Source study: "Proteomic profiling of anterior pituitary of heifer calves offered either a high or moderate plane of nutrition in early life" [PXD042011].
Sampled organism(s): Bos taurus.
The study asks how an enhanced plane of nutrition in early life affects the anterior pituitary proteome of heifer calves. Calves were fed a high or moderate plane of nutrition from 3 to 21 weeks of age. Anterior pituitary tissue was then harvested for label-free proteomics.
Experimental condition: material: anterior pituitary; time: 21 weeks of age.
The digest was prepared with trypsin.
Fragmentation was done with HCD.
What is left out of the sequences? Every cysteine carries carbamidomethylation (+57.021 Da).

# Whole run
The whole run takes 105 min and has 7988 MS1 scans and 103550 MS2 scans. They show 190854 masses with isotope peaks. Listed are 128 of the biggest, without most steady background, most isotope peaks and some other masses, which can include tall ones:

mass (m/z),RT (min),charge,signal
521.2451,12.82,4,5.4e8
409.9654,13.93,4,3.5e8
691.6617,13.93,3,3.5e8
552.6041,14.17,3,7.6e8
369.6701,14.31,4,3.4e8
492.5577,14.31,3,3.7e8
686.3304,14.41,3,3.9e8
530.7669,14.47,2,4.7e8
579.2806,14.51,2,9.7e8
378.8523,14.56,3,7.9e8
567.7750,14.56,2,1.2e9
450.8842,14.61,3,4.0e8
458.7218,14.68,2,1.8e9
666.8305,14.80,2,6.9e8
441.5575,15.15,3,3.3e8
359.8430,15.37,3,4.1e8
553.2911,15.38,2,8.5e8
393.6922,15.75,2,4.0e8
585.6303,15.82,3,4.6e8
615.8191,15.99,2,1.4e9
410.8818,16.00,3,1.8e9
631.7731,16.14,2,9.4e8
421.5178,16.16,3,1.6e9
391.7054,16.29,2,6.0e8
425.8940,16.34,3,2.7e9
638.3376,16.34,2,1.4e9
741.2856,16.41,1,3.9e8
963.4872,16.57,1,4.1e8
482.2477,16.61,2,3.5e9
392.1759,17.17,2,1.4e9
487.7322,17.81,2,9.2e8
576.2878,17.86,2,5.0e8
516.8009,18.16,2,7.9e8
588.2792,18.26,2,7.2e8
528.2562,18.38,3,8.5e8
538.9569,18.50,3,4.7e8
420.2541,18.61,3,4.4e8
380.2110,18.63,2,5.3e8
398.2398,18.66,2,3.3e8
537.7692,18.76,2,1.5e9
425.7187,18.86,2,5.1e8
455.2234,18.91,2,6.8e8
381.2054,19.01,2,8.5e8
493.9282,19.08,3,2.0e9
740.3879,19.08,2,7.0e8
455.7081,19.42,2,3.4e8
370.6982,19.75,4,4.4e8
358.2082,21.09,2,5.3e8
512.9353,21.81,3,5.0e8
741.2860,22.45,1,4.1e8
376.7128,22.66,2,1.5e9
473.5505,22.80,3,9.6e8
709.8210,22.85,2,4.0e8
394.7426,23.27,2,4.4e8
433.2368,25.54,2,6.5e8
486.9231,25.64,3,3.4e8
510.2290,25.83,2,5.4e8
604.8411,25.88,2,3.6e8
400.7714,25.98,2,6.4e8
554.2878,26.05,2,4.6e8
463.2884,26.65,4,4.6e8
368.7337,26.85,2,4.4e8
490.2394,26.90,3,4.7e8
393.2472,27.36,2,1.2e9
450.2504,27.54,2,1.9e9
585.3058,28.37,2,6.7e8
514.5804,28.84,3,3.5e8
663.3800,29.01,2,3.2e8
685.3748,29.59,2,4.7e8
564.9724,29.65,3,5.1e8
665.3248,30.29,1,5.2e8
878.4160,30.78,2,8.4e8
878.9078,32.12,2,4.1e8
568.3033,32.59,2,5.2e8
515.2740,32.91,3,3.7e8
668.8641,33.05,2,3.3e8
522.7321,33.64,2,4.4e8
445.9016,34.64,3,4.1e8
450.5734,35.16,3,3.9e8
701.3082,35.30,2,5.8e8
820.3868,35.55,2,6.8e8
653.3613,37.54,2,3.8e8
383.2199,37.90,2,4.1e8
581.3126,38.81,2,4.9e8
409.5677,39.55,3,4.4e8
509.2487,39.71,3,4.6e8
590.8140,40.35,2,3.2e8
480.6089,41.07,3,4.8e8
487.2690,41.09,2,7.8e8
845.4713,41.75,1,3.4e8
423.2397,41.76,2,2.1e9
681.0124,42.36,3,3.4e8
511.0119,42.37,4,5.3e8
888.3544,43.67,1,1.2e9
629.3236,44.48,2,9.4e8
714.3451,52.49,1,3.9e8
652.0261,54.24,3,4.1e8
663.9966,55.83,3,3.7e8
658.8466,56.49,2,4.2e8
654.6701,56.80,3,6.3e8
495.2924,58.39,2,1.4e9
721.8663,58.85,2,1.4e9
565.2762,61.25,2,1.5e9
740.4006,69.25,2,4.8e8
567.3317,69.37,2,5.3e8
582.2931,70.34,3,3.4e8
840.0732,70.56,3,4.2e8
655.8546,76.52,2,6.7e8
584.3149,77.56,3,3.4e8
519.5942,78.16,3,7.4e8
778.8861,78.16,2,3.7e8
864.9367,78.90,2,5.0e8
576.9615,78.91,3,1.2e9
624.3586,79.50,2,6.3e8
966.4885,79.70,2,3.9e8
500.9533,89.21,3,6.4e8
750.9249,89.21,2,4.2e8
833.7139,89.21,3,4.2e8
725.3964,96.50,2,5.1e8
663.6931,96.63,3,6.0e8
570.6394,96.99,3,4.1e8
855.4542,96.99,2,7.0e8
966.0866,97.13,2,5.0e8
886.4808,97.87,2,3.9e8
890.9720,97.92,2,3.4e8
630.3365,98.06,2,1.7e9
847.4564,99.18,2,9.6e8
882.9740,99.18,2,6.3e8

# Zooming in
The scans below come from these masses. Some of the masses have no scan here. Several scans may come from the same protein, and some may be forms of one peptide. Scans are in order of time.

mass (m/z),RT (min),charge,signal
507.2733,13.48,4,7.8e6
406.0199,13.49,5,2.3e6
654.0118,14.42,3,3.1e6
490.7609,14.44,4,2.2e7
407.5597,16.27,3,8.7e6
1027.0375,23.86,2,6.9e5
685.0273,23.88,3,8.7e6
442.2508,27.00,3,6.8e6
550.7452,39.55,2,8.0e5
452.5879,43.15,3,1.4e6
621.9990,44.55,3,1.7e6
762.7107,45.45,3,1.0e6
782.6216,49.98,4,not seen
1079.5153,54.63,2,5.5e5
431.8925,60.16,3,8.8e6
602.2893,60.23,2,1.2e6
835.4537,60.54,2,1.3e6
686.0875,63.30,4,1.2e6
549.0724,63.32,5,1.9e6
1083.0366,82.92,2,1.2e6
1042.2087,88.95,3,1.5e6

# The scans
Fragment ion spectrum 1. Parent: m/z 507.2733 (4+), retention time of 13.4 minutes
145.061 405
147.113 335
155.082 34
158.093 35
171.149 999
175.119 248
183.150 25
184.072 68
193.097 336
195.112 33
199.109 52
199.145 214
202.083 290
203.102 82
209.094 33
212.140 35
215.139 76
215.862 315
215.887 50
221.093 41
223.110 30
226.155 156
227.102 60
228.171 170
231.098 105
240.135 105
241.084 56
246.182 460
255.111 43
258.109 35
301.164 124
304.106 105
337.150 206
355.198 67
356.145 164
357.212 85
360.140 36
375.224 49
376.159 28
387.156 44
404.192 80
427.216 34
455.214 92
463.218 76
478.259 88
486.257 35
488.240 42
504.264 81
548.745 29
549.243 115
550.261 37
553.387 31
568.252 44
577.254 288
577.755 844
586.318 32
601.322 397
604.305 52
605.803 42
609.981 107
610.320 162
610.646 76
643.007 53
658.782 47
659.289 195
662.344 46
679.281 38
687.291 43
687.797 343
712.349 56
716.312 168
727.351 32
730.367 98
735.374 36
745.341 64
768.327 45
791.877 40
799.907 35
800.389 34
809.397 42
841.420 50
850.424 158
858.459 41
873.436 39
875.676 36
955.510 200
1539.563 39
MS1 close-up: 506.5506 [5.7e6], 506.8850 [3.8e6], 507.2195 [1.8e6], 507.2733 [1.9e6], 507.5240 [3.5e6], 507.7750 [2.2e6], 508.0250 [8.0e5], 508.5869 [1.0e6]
Matched peaks:
* 147.113 = y1+ +K
* 246.182 = y2+ +V
* 375.224 = y3+ +E
* 504.264 = y4+ +E
* 601.322 = y5+ +P
* 301.164 = y5++
* 730.367 = y6+ +E
* 858.459 = y7+ +K
* 955.510 = y8+ +P
* 478.259 = y8++
* 735.374 = y12++
* 799.907 = y13++ +E
* 850.424 = y14++ +T
* 609.981 = y15+++ +K
* 643.007 = y16+++ +V
* 199.145 = b2+ +VV
* 228.171 = y2-H2O+
* 357.212 = y3-H2O+
* 486.257 = y4-H2O+
* 712.349 = y6-H2O+
* 662.344 = y11-NH3++
* 171.149 = a2+
* 355.198 = int EKP
* 356.145 = int EPE
* 360.140 = int TEE
* 455.214 = int PEEV
* 488.240 = int KTEE
* 610.320 = y15+++ isotope
Possible sequences:
1) VVKTEEQEKPKEPEEVK: 99%
Protein: Bucentaur-2 (BCNT2, A0AAF7AHM4)

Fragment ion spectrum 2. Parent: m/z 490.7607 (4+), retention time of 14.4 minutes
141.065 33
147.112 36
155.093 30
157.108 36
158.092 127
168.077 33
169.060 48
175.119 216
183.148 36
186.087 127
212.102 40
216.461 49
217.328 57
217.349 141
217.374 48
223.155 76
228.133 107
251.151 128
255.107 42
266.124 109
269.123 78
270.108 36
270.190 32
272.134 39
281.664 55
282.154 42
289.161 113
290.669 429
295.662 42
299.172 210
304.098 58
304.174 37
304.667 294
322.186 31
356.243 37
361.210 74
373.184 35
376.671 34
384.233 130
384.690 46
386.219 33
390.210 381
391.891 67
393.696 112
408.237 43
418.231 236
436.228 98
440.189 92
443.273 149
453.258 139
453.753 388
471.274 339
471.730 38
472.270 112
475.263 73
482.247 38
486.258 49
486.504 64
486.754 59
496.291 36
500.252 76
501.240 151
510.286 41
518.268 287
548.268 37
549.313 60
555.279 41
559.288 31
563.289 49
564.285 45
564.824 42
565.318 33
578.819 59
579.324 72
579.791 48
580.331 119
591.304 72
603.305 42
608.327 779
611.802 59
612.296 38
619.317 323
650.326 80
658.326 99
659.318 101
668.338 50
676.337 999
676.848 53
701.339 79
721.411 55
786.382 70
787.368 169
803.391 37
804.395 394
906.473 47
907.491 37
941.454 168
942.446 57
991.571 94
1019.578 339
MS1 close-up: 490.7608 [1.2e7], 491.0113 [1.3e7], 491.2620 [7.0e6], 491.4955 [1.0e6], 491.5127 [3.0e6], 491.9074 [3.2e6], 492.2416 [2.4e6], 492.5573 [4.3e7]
Matched peaks:
* 175.119 = y1+ +R
* 289.161 = y2+ +N
* 390.210 = y3+ +T
* 518.268 = y4+ +Q
* 619.317 = y5+ +T
* 676.337 = y6+ +G
* 804.395 = y7+ +Q
* 941.454 = y8+ +H
* 563.289 = y10++ +AL
* 676.848 = y12++ +IN
* 564.285 = y15+++ +NSH
* 270.190 = b2+ +RL
* 384.233 = b3+ +N
* 471.274 = b4+ +S
* 608.327 = b5+ +H
* 304.667 = b5++
* 721.411 = b6+ +I
* 361.210 = b6++
* 418.231 = b7++ +N
* 453.753 = b8++ +A
* 1019.578 = b9+ +L
* 510.286 = b9++
* 578.819 = b10++ +H
* 386.219 = b10+++
* 157.108 = y1-H2O+
* 158.092 = y1-NH3+
* 272.134 = y2-NH3+
* 373.184 = y3-NH3+
* 500.252 = y4-H2O+
* 501.240 = y4-NH3+
* 658.326 = y6-H2O+
* 659.318 = y6-NH3+
* 786.382 = y7-H2O+
* 787.368 = y7-NH3+
* 393.696 = y7-H2O++
* 611.802 = y11-NH3++
* 668.338 = y12-NH3++
* 453.258 = b4-H2O+
* 591.304 = b5-NH3+
* 295.662 = b5-H2O++
* 356.243 = a3+
* 443.273 = a4+
* 580.331 = a5+
* 486.258 = p-H2O++++
* 486.504 = p-NH3++++
* 186.087 = int NA
* 223.155 = int HI-CO
* 228.133 = int LN
* 251.151 = int HI
* 266.124 = int HQ
* 299.172 = int INA
* 322.186 = int ALH
* 436.228 = int HINA
* 486.754 = p-NH3++++ isotope
* 579.324 = b10++ isotope
Possible sequences:
1) RLNSHINALHQGTQTNR: 99%
Protein: Glucose-6-phosphate 1-dehydrogenase (G6PD, A0AAA9SCJ6)

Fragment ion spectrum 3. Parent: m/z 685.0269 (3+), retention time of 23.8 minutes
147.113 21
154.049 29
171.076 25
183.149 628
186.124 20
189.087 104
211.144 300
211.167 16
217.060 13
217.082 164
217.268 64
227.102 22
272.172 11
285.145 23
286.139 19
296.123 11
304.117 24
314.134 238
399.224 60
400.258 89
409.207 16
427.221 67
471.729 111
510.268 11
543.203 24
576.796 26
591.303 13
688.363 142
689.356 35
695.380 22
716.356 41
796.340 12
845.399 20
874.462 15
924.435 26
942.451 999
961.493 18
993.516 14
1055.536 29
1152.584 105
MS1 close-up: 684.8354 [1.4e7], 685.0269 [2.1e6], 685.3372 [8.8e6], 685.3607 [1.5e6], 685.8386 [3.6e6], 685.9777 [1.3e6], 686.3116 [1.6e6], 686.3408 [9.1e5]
Matched peaks:
* 147.113 = y1+ +K
* 591.303 = y7+
* 688.363 = y8+ +P
* 874.462 = y10+ +SV
* 961.493 = y11+ +S
* 186.124 = b2+ +GK
* 695.380 = b7+
* 993.516 = b10+ +PSN
Possible sequences:
1) GKPQANVPSNVSSVPGGSGVSK: 90%
Protein: Bucentaur-2 (BCNT2, A0AAF7AHM4)
Probable co-eluting peptide: SEPIPESNDGPVK [z=2] - b2+ 217.082, b3+ 314.134, y4+ 400.258, b4+ 427.221, y7+ 716.356, y8+ 845.399, y9+ 942.451, y10+ 1055.536, y11+ 1152.584

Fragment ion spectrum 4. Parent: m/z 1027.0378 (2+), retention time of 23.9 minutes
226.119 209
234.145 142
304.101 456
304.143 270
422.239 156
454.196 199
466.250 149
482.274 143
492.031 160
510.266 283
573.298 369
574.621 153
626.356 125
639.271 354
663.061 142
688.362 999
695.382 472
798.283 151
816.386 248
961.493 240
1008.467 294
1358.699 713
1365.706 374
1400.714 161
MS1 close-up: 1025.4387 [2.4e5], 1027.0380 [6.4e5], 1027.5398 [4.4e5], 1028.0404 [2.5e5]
The same neutral mass as scan 3, at another charge and at about the same time. The peaks in common include scan 3's b7+, y8+ and y11+.
Matched peaks:
* 234.145 = y2+ +SK
* 688.362 = y8+
* 961.493 = y11+ +SSV
* 1358.699 = y15+
* 482.274 = b5+
* 695.382 = b7+ +NV
* 1365.706 = b14+
* 573.298 = y7-H2O+
* 226.119 = int PQ
* 510.266 = int PQANV
Possible sequences:
1) GKPQANVPSNVSSVPGGSGVSK: 60%
2) other: 40%
Protein: Bucentaur-2 (BCNT2, A0AAF7AHM4), if the peptide is right

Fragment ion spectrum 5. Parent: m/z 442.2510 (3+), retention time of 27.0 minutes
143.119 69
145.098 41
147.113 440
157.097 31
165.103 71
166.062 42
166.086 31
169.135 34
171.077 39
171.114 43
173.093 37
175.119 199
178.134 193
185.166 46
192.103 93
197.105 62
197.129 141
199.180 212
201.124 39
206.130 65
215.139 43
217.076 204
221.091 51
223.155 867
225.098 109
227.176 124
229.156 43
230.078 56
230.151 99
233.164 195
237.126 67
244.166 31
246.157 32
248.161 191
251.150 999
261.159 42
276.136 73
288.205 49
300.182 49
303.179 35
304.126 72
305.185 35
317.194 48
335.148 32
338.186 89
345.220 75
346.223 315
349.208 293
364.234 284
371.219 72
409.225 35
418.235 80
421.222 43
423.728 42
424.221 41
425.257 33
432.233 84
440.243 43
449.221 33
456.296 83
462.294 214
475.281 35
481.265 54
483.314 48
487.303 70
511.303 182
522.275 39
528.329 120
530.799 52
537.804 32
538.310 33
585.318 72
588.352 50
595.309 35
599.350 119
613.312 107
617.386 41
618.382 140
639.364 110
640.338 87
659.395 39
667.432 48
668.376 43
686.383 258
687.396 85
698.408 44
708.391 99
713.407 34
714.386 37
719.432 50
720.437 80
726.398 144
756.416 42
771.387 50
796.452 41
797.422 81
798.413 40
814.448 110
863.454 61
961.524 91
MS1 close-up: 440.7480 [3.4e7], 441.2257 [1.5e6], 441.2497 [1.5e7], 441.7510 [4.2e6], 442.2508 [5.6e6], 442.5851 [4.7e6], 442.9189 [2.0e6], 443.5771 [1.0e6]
Matched peaks:
* 147.113 = y1+ +K
* 248.161 = y2+ +T
* 349.208 = y3+ +T
* 462.294 = y4+ +I
* 599.350 = y5+ +H
* 300.182 = y5++
* 686.383 = y6+ +S
* 814.448 = y7+ +Q
* 961.524 = y8+ +F
* 481.265 = y8++
* 537.804 = y9++ +L
* 251.150 = b2+ +HL
* 364.234 = b3+ +L
* 511.303 = b4+ +F
* 639.364 = b5+ +Q
* 726.398 = b6+ +S
* 863.454 = b7+ +H
* 432.233 = b7++
* 230.151 = y2-H2O+
* 668.376 = y6-H2O+
* 797.422 = y7-NH3+
* 346.223 = b3-H2O+
* 708.391 = b6-H2O+
* 223.155 = a2+
* 197.105 = int SH-CO
* 197.129 = int IT-H2O
* 199.180 = int LL-CO
* 215.139 = int IT
* 225.098 = int SH
* 227.176 = int LL
* 233.164 = int LF-CO
* 261.159 = int LF
* 276.136 = int FQ
* 338.186 = int SHI
* 538.310 = y9++ isotope
Possible sequences:
1) HLLFQSHITTK: 99%
Protein: Septin-10 (SEPTIN10, Q2KJB1)

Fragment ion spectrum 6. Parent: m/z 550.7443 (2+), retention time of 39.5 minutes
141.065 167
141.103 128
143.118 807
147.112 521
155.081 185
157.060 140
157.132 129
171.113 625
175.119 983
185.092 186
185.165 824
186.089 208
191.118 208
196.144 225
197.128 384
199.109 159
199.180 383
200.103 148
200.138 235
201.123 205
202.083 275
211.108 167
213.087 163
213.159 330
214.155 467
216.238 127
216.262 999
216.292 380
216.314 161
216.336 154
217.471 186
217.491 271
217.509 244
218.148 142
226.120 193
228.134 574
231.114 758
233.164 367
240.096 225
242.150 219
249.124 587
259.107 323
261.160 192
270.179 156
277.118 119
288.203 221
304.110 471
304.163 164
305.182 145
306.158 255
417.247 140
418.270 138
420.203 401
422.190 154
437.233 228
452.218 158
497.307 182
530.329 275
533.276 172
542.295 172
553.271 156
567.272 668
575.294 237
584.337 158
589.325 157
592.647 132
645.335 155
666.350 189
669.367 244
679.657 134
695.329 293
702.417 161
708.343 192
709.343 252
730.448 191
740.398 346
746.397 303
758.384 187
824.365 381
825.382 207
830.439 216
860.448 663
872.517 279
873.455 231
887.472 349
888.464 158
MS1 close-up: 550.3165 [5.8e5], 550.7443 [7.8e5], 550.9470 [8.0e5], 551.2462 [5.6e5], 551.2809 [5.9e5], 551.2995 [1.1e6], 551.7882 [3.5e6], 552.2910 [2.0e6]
Matched peaks:
* 175.119 = y1+ +R
* 306.158 = y2+ +M
* 420.203 = y3+ +N
* 567.272 = y4+ +F
* 695.329 = y5+ +Q
* 824.365 = y6+ +E
* 277.118 = b2+ +EF
* 259.107 = b2-H2O+
* 249.124 = a2+
Possible sequences:
1) EFEQFNMR: 99%
Protein: VPS50 subunit of EARP/GARPII complex (VPS50, F1ML08)

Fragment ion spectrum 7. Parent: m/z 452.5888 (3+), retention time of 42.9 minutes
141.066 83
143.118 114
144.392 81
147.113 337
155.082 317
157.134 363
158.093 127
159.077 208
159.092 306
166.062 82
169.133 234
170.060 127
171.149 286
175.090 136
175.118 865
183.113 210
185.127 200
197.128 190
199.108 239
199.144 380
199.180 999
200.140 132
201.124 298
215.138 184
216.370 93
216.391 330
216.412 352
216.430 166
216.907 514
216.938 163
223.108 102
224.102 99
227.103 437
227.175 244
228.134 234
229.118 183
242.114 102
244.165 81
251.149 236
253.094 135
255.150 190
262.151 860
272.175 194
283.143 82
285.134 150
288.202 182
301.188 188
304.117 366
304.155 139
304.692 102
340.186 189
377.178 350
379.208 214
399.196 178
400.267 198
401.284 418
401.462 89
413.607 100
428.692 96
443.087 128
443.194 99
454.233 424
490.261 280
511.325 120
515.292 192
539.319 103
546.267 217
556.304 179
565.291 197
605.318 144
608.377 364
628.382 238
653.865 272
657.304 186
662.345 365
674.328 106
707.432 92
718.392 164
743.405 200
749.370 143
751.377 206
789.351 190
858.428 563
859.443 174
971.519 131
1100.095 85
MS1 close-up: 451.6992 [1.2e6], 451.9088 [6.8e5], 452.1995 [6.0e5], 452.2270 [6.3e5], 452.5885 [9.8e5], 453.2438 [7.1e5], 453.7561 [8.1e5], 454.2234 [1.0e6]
Matched peaks:
* 147.113 = y1+ +K
* 244.165 = y2+ +P
* 400.267 = y3+ +R
* 515.292 = y4+ +D
* 628.382 = y5+ +I
* 743.405 = y6+ +D
* 858.428 = y7+ +D
* 971.519 = y8+ +I
* 565.291 = y10++ +SA
* 227.175 = b2+ +LL
* 605.318 = b11++
* 199.180 = a2+
Possible sequences:
1) LLSAIDDIDRPK: 99%
Protein: VPS50 subunit of EARP/GARPII complex (VPS50, F1ML08)

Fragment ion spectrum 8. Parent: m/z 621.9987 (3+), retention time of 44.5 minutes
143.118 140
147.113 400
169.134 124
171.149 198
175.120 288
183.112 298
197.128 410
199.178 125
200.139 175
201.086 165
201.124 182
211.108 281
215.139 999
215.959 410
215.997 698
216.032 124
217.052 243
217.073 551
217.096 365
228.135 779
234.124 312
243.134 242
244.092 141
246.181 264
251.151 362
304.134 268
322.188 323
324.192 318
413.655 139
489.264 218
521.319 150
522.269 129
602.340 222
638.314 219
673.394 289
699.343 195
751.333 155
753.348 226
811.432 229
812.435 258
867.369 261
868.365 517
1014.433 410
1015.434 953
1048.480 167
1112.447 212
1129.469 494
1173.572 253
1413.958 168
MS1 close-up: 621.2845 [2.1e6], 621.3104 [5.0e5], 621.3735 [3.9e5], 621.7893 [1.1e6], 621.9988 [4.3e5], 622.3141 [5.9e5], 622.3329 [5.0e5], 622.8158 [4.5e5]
Matched peaks:
* 147.113 = y1+ +K
* 246.181 = y2+ +V
* 489.264 = y4+ +NE
* 673.394 = y6+ +AL
* 1173.572 = y10+
* 811.432 = y14++
* 243.134 = b2+ +EI
* 324.192 = b3-H2O+
* 215.139 = a2+
Possible sequences:
1) EIVVIHQDQEALNEVK: 90%
Protein: Isoleucine--tRNA ligase, cytoplasmic (IARS1, A0AAA9TK25)

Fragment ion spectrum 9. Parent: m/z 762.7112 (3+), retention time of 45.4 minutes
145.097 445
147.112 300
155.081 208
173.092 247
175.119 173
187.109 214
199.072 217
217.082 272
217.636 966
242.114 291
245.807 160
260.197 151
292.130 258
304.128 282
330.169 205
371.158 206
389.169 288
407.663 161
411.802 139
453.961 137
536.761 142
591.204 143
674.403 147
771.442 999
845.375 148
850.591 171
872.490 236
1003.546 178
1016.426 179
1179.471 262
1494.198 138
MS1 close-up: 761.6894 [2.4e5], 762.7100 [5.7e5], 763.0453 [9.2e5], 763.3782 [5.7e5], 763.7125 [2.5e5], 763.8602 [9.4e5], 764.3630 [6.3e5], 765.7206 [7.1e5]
Matched peaks:
* 147.112 = y1+ +K
* 674.403 = y6+
* 771.442 = y7+ +P
* 872.490 = y8+ +T
* 1003.546 = y9+ +M
* 173.092 = b2+ +AT
* 389.169 = b4+ +SE
* 155.081 = b2-H2O+
* 242.114 = b3-H2O+
* 371.158 = b4-H2O+
* 145.097 = a2+
* 199.072 = int SE-H2O
* 217.082 = int SE
* 292.130 = int YQ
* 330.169 = int SEI
Possible sequences:
1) ATSEIYQNQTFMTPGSNLRK: 90%
Protein: Septin-10 (SEPTIN10, Q2KJB1)

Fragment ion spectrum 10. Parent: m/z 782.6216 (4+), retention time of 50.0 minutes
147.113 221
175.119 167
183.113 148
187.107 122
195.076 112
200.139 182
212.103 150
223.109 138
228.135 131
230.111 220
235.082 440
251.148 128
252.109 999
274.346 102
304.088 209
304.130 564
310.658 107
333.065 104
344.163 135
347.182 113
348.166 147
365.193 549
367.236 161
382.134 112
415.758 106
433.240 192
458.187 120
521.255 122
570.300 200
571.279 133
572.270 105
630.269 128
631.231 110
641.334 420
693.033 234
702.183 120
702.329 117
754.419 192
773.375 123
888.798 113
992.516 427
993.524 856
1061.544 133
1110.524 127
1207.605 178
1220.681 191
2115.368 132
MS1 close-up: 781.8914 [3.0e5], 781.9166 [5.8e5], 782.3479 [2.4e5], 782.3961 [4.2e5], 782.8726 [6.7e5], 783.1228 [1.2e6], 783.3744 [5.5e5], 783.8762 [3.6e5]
Matched peaks: none made
Possible sequences: unidentified

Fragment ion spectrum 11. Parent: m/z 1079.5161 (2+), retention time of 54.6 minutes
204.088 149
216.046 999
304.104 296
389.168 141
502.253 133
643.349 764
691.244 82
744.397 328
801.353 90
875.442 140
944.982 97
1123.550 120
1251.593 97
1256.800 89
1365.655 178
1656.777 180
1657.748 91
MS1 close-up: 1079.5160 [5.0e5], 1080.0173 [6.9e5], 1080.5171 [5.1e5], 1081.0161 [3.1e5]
Compared with scan 9, this peptide measures about 128.09 Da lighter. The peaks in common include that scan's b4+. Shifted by that mass: that scan's y7+ to 643.349 (y6+ here), y8+ to 744.397 (y7+ here), y9+ to 875.442 (y8+ here).
Matched peaks:
* 643.349 = y6+
* 744.397 = y7+ +T
* 875.442 = y8+ +M
* 1123.550 = y10+ +TF
* 1251.593 = y11+ +Q
* 1365.655 = y12+ +N
* 1656.777 = y14+ +YQ
* 389.168 = b4+
* 502.253 = b5+ +I
Possible sequences:
1) ATSEIYQNQTFMTPGSNLR: 90%
Protein: Septin-10 (SEPTIN10, Q2KJB1)

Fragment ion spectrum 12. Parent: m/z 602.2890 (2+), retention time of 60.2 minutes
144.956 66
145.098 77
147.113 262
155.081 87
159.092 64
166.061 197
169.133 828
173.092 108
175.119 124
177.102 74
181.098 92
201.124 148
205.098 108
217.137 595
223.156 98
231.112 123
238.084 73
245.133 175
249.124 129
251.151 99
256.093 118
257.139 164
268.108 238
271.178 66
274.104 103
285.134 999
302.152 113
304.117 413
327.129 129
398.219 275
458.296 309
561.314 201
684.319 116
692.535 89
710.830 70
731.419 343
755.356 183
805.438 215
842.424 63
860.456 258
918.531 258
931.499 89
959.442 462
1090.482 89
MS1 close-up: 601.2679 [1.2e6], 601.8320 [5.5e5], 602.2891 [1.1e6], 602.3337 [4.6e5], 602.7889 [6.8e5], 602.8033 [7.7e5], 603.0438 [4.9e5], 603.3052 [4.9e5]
Matched peaks:
* 147.113 = y1+ +K
* 684.319 = y6+
* 755.356 = y7+ +A
* 959.442 = y9+ +GF
* 1090.482 = y10+ +M
* 245.133 = b2+ +LM
* 302.152 = b3+ +G
* 217.137 = a2+
Possible sequences:
1) LMGFASFDSTK: 99%
Protein: U4/U6.U5 small nuclear ribonucleoprotein 27 kDa protein (SNRNP27, A3KMZ9)
Probable co-eluting peptide: GDTAEGLSWLR [z=2] - y1+ 175.119, b3+ 274.104, y4+ 561.314, y6+ 731.419, y7+ 860.456, y8+ 931.499

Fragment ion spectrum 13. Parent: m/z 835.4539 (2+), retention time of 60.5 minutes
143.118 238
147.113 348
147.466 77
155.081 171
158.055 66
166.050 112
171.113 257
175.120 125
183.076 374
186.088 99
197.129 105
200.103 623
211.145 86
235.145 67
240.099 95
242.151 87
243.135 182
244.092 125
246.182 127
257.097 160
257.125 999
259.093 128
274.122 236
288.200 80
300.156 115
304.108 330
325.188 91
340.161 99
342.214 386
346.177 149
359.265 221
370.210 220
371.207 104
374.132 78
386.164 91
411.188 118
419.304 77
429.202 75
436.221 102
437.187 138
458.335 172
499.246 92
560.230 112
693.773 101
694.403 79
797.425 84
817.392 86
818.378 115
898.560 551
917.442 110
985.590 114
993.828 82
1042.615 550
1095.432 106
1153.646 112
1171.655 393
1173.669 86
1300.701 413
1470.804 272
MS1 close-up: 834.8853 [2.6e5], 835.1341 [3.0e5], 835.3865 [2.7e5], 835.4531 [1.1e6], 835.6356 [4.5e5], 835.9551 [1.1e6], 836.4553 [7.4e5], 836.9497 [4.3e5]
Matched peaks:
* 147.113 = y1+ +K
* 246.182 = y2+ +V
* 359.265 = y3+ +L
* 458.335 = y4+ +V
* 898.560 = y8+
* 985.590 = y9+ +S
* 1042.615 = y10+ +G
* 1171.655 = y11+ +E
* 1300.701 = y12+ +E
* 1470.804 = y14+ +GL
* 200.103 = b2+ +AQ
* 257.125 = b3+ +G
* 370.210 = b4+ +L
* 499.246 = b5+ +E
* 1153.646 = y11-H2O+
* 183.076 = b2-NH3+
* 240.099 = b3-NH3+
* 342.214 = a4+
* 143.118 = int GL-CO
* 171.113 = int GL
* 186.088 = int QG
* 243.135 = int LE
* 259.093 = int EE
* 300.156 = int GLE
Possible sequences:
1) AQGLEEGSPETLVLVK: 99%
Protein: Inactive tyrosine-protein kinase 7 (PTK7, A0AAA9SE56)

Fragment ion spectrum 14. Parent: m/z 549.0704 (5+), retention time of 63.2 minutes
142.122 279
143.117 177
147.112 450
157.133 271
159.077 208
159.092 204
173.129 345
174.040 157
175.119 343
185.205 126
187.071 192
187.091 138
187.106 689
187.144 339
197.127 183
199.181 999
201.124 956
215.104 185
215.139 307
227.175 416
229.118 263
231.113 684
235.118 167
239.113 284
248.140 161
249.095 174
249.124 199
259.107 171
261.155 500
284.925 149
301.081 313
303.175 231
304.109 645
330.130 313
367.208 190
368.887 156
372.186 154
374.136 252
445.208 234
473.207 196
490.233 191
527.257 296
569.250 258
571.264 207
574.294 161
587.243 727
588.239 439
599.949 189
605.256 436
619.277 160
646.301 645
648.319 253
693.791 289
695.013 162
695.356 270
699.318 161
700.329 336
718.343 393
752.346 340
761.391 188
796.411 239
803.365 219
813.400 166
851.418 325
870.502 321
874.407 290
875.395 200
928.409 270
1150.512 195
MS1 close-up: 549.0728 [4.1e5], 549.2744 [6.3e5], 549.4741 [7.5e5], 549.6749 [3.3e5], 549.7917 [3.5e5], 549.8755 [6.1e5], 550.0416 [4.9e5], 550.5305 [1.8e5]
Matched peaks:
* 147.112 = y1+ +K
* 261.155 = y2+ +N
* 527.257 = y4+ +HE
* 803.365 = y6+ +FE
* 874.407 = y7+ +A
* 1150.512 = y9+ +FE
* 599.949 = y15+++
* 490.233 = b4+
* 605.256 = b5+ +D
* 718.343 = b6+ +I
* 796.411 = b14++
* 372.186 = y3-H2O+
* 187.091 = y3-NH3++
* 259.107 = b2-NH3+
* 374.136 = b3-NH3+
* 473.207 = b4-NH3+
* 587.243 = b5-H2O+
* 588.239 = b5-NH3+
* 700.329 = b6-H2O+
* 813.400 = b7-H2O+
* 248.140 = a2+
* 330.130 = int DVD
* 367.208 = int THK
Possible sequences:
1) QFDVDILISGHTHKFEAFEHENK: 90%
Protein: Vacuolar protein sorting-associated protein 29 (VPS29, Q3T0M0)

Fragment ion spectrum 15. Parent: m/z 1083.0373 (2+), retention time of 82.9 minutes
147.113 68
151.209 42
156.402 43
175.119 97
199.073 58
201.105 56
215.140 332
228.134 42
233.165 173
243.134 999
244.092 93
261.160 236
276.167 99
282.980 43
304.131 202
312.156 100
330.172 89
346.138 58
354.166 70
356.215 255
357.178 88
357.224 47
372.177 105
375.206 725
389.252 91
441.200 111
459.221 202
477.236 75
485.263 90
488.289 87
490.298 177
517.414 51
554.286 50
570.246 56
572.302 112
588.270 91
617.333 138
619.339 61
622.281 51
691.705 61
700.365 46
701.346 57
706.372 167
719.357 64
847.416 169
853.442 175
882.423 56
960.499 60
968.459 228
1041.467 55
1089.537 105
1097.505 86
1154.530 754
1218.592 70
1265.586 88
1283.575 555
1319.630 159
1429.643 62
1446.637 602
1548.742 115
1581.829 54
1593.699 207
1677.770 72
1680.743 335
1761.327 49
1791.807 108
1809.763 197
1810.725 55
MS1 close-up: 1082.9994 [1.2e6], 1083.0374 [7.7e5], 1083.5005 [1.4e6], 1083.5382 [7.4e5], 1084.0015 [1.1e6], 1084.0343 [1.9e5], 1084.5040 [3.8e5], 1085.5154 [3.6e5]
Matched peaks:
* 147.113 = y1+ +K
* 375.206 = y3+ +PM
* 847.416 = y7+
* 960.499 = y8+ +I
* 1089.537 = y9+ +E
* 1218.592 = y10+ +E
* 1319.630 = y11+ +T
* 1791.807 = y15+
* 261.160 = b2+ +LF
* 488.289 = b4+ +LN
* 617.333 = b5+ +E
* 1548.742 = b13+
* 1677.770 = b14+ +E
* 700.365 = b6-H2O+
* 701.346 = b6-NH3+
* 233.165 = a2+
* 354.166 = int EEI-H2O
* 357.178 = int LNE
* 372.177 = int EEI
Possible sequences:
1) LFLNETQTEEITEEIPMK: 99%
Protein: Isoleucine--tRNA ligase, cytoplasmic (IARS1, A0AAA9TK25)
Probable co-eluting peptide: IEIESFYEGEDFSETLTR [z=2] - y1+ 175.119, b2+ 243.134, y2+ 276.167, b3+ 356.215, y3+ 389.252, b4+ 485.263, y4+ 490.298, y5+ 619.339, y6+ 706.372, b6+ 719.357, y7+ 853.442, b7+ 882.423, y9+ 1097.505, y10+ 1154.530, y11+ 1283.575, y12+ 1446.637, y13+ 1593.699, y14+ 1680.743

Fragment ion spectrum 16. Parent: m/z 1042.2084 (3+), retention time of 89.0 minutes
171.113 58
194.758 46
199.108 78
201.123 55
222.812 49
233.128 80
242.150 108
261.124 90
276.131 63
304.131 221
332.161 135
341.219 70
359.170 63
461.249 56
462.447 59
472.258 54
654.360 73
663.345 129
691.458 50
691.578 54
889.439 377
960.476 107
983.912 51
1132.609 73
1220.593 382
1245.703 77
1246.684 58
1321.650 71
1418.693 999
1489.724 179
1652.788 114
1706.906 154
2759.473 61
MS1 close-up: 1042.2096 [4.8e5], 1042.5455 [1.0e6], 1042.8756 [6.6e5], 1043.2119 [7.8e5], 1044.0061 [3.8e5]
Matched peaks:
* 663.345 = y5+
* 889.439 = y7+ +PE
* 960.476 = y8+ +A
* 1220.593 = y10+ +PY
* 1321.650 = y11+ +T
* 1418.693 = y12+ +P
* 1489.724 = y13+ +A
* 1652.788 = y14+ +Y
* 276.131 = b2+ +FQ
* 461.249 = b4+ +GK
* 1132.609 = b10+
* 1245.703 = b11+ +I
* 1706.906 = b15+
* 171.113 = int PT-CO
* 199.108 = int PT
* 201.123 = int TV
* 233.128 = int PY-CO
* 242.150 = int IQ
* 261.124 = int PY
* 332.161 = int YAP
* 341.219 = int VIQ
* 359.170 = int PFN
Possible sequences:
1) FQGKPFNLTVIQVYAPTPYAPEPEVYR: 90%
Protein: Bucentaur-2 (BCNT2, A0AAF7AHM4)

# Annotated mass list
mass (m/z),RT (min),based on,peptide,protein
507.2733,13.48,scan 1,VVKTEEQEKPKEPEEVK,BCNT2
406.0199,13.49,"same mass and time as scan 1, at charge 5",VVKTEEQEKPKEPEEVK,BCNT2
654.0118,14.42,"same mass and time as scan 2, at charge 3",RLNSHINALHQGTQTNR,G6PD
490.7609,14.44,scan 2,RLNSHINALHQGTQTNR,G6PD
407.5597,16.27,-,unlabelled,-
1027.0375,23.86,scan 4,GKPQANVPSNVSSVPGGSGVSK (uncertain),"BCNT2, if the peptide is right"
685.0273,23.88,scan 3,GKPQANVPSNVSSVPGGSGVSK,BCNT2
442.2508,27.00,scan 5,HLLFQSHITTK,SEPTIN10
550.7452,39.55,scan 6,EFEQFNMR,VPS50
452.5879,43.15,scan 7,LLSAIDDIDRPK,VPS50
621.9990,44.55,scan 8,EIVVIHQDQEALNEVK,IARS1
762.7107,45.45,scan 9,ATSEIYQNQTFMTPGSNLRK,SEPTIN10
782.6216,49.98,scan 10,unlabelled,-
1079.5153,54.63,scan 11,ATSEIYQNQTFMTPGSNLR,SEPTIN10
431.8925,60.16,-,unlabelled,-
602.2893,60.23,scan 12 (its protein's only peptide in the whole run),LMGFASFDSTK,SNRNP27 (rests on one peptide)
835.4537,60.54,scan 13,AQGLEEGSPETLVLVK,PTK7
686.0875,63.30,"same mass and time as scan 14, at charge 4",QFDVDILISGHTHKFEAFEHENK,VPS29
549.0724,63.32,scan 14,QFDVDILISGHTHKFEAFEHENK,VPS29
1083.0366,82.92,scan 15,LFLNETQTEEITEEIPMK,IARS1
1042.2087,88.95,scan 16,FQGKPFNLTVIQVYAPTPYAPEPEVYR,BCNT2

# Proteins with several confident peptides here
- Scans 1, 3 and 16: 3 peptides of Bucentaur-2 (BCNT2, A0AAF7AHM4). These scans cover residues 147-163, 335-361 and 522-543 of its 680 residues. Scan 4 may belong here too.
- Scans 5, 9 and 11: 3 peptides of Septin-10 (SEPTIN10, Q2KJB1). These scans cover residues 8-18 and 424-443 of its 453 residues.
- Scans 6 and 7: 2 peptides of VPS50 subunit of EARP/GARPII complex (VPS50, F1ML08). These scans cover residues 848-855 and 978-989 of its 990 residues.
- Scans 8 and 15: 2 peptides of Isoleucine--tRNA ligase, cytoplasmic (IARS1, A0AAA9TK25). These scans cover residues 865-880 and 1243-1260 of its 1278 residues.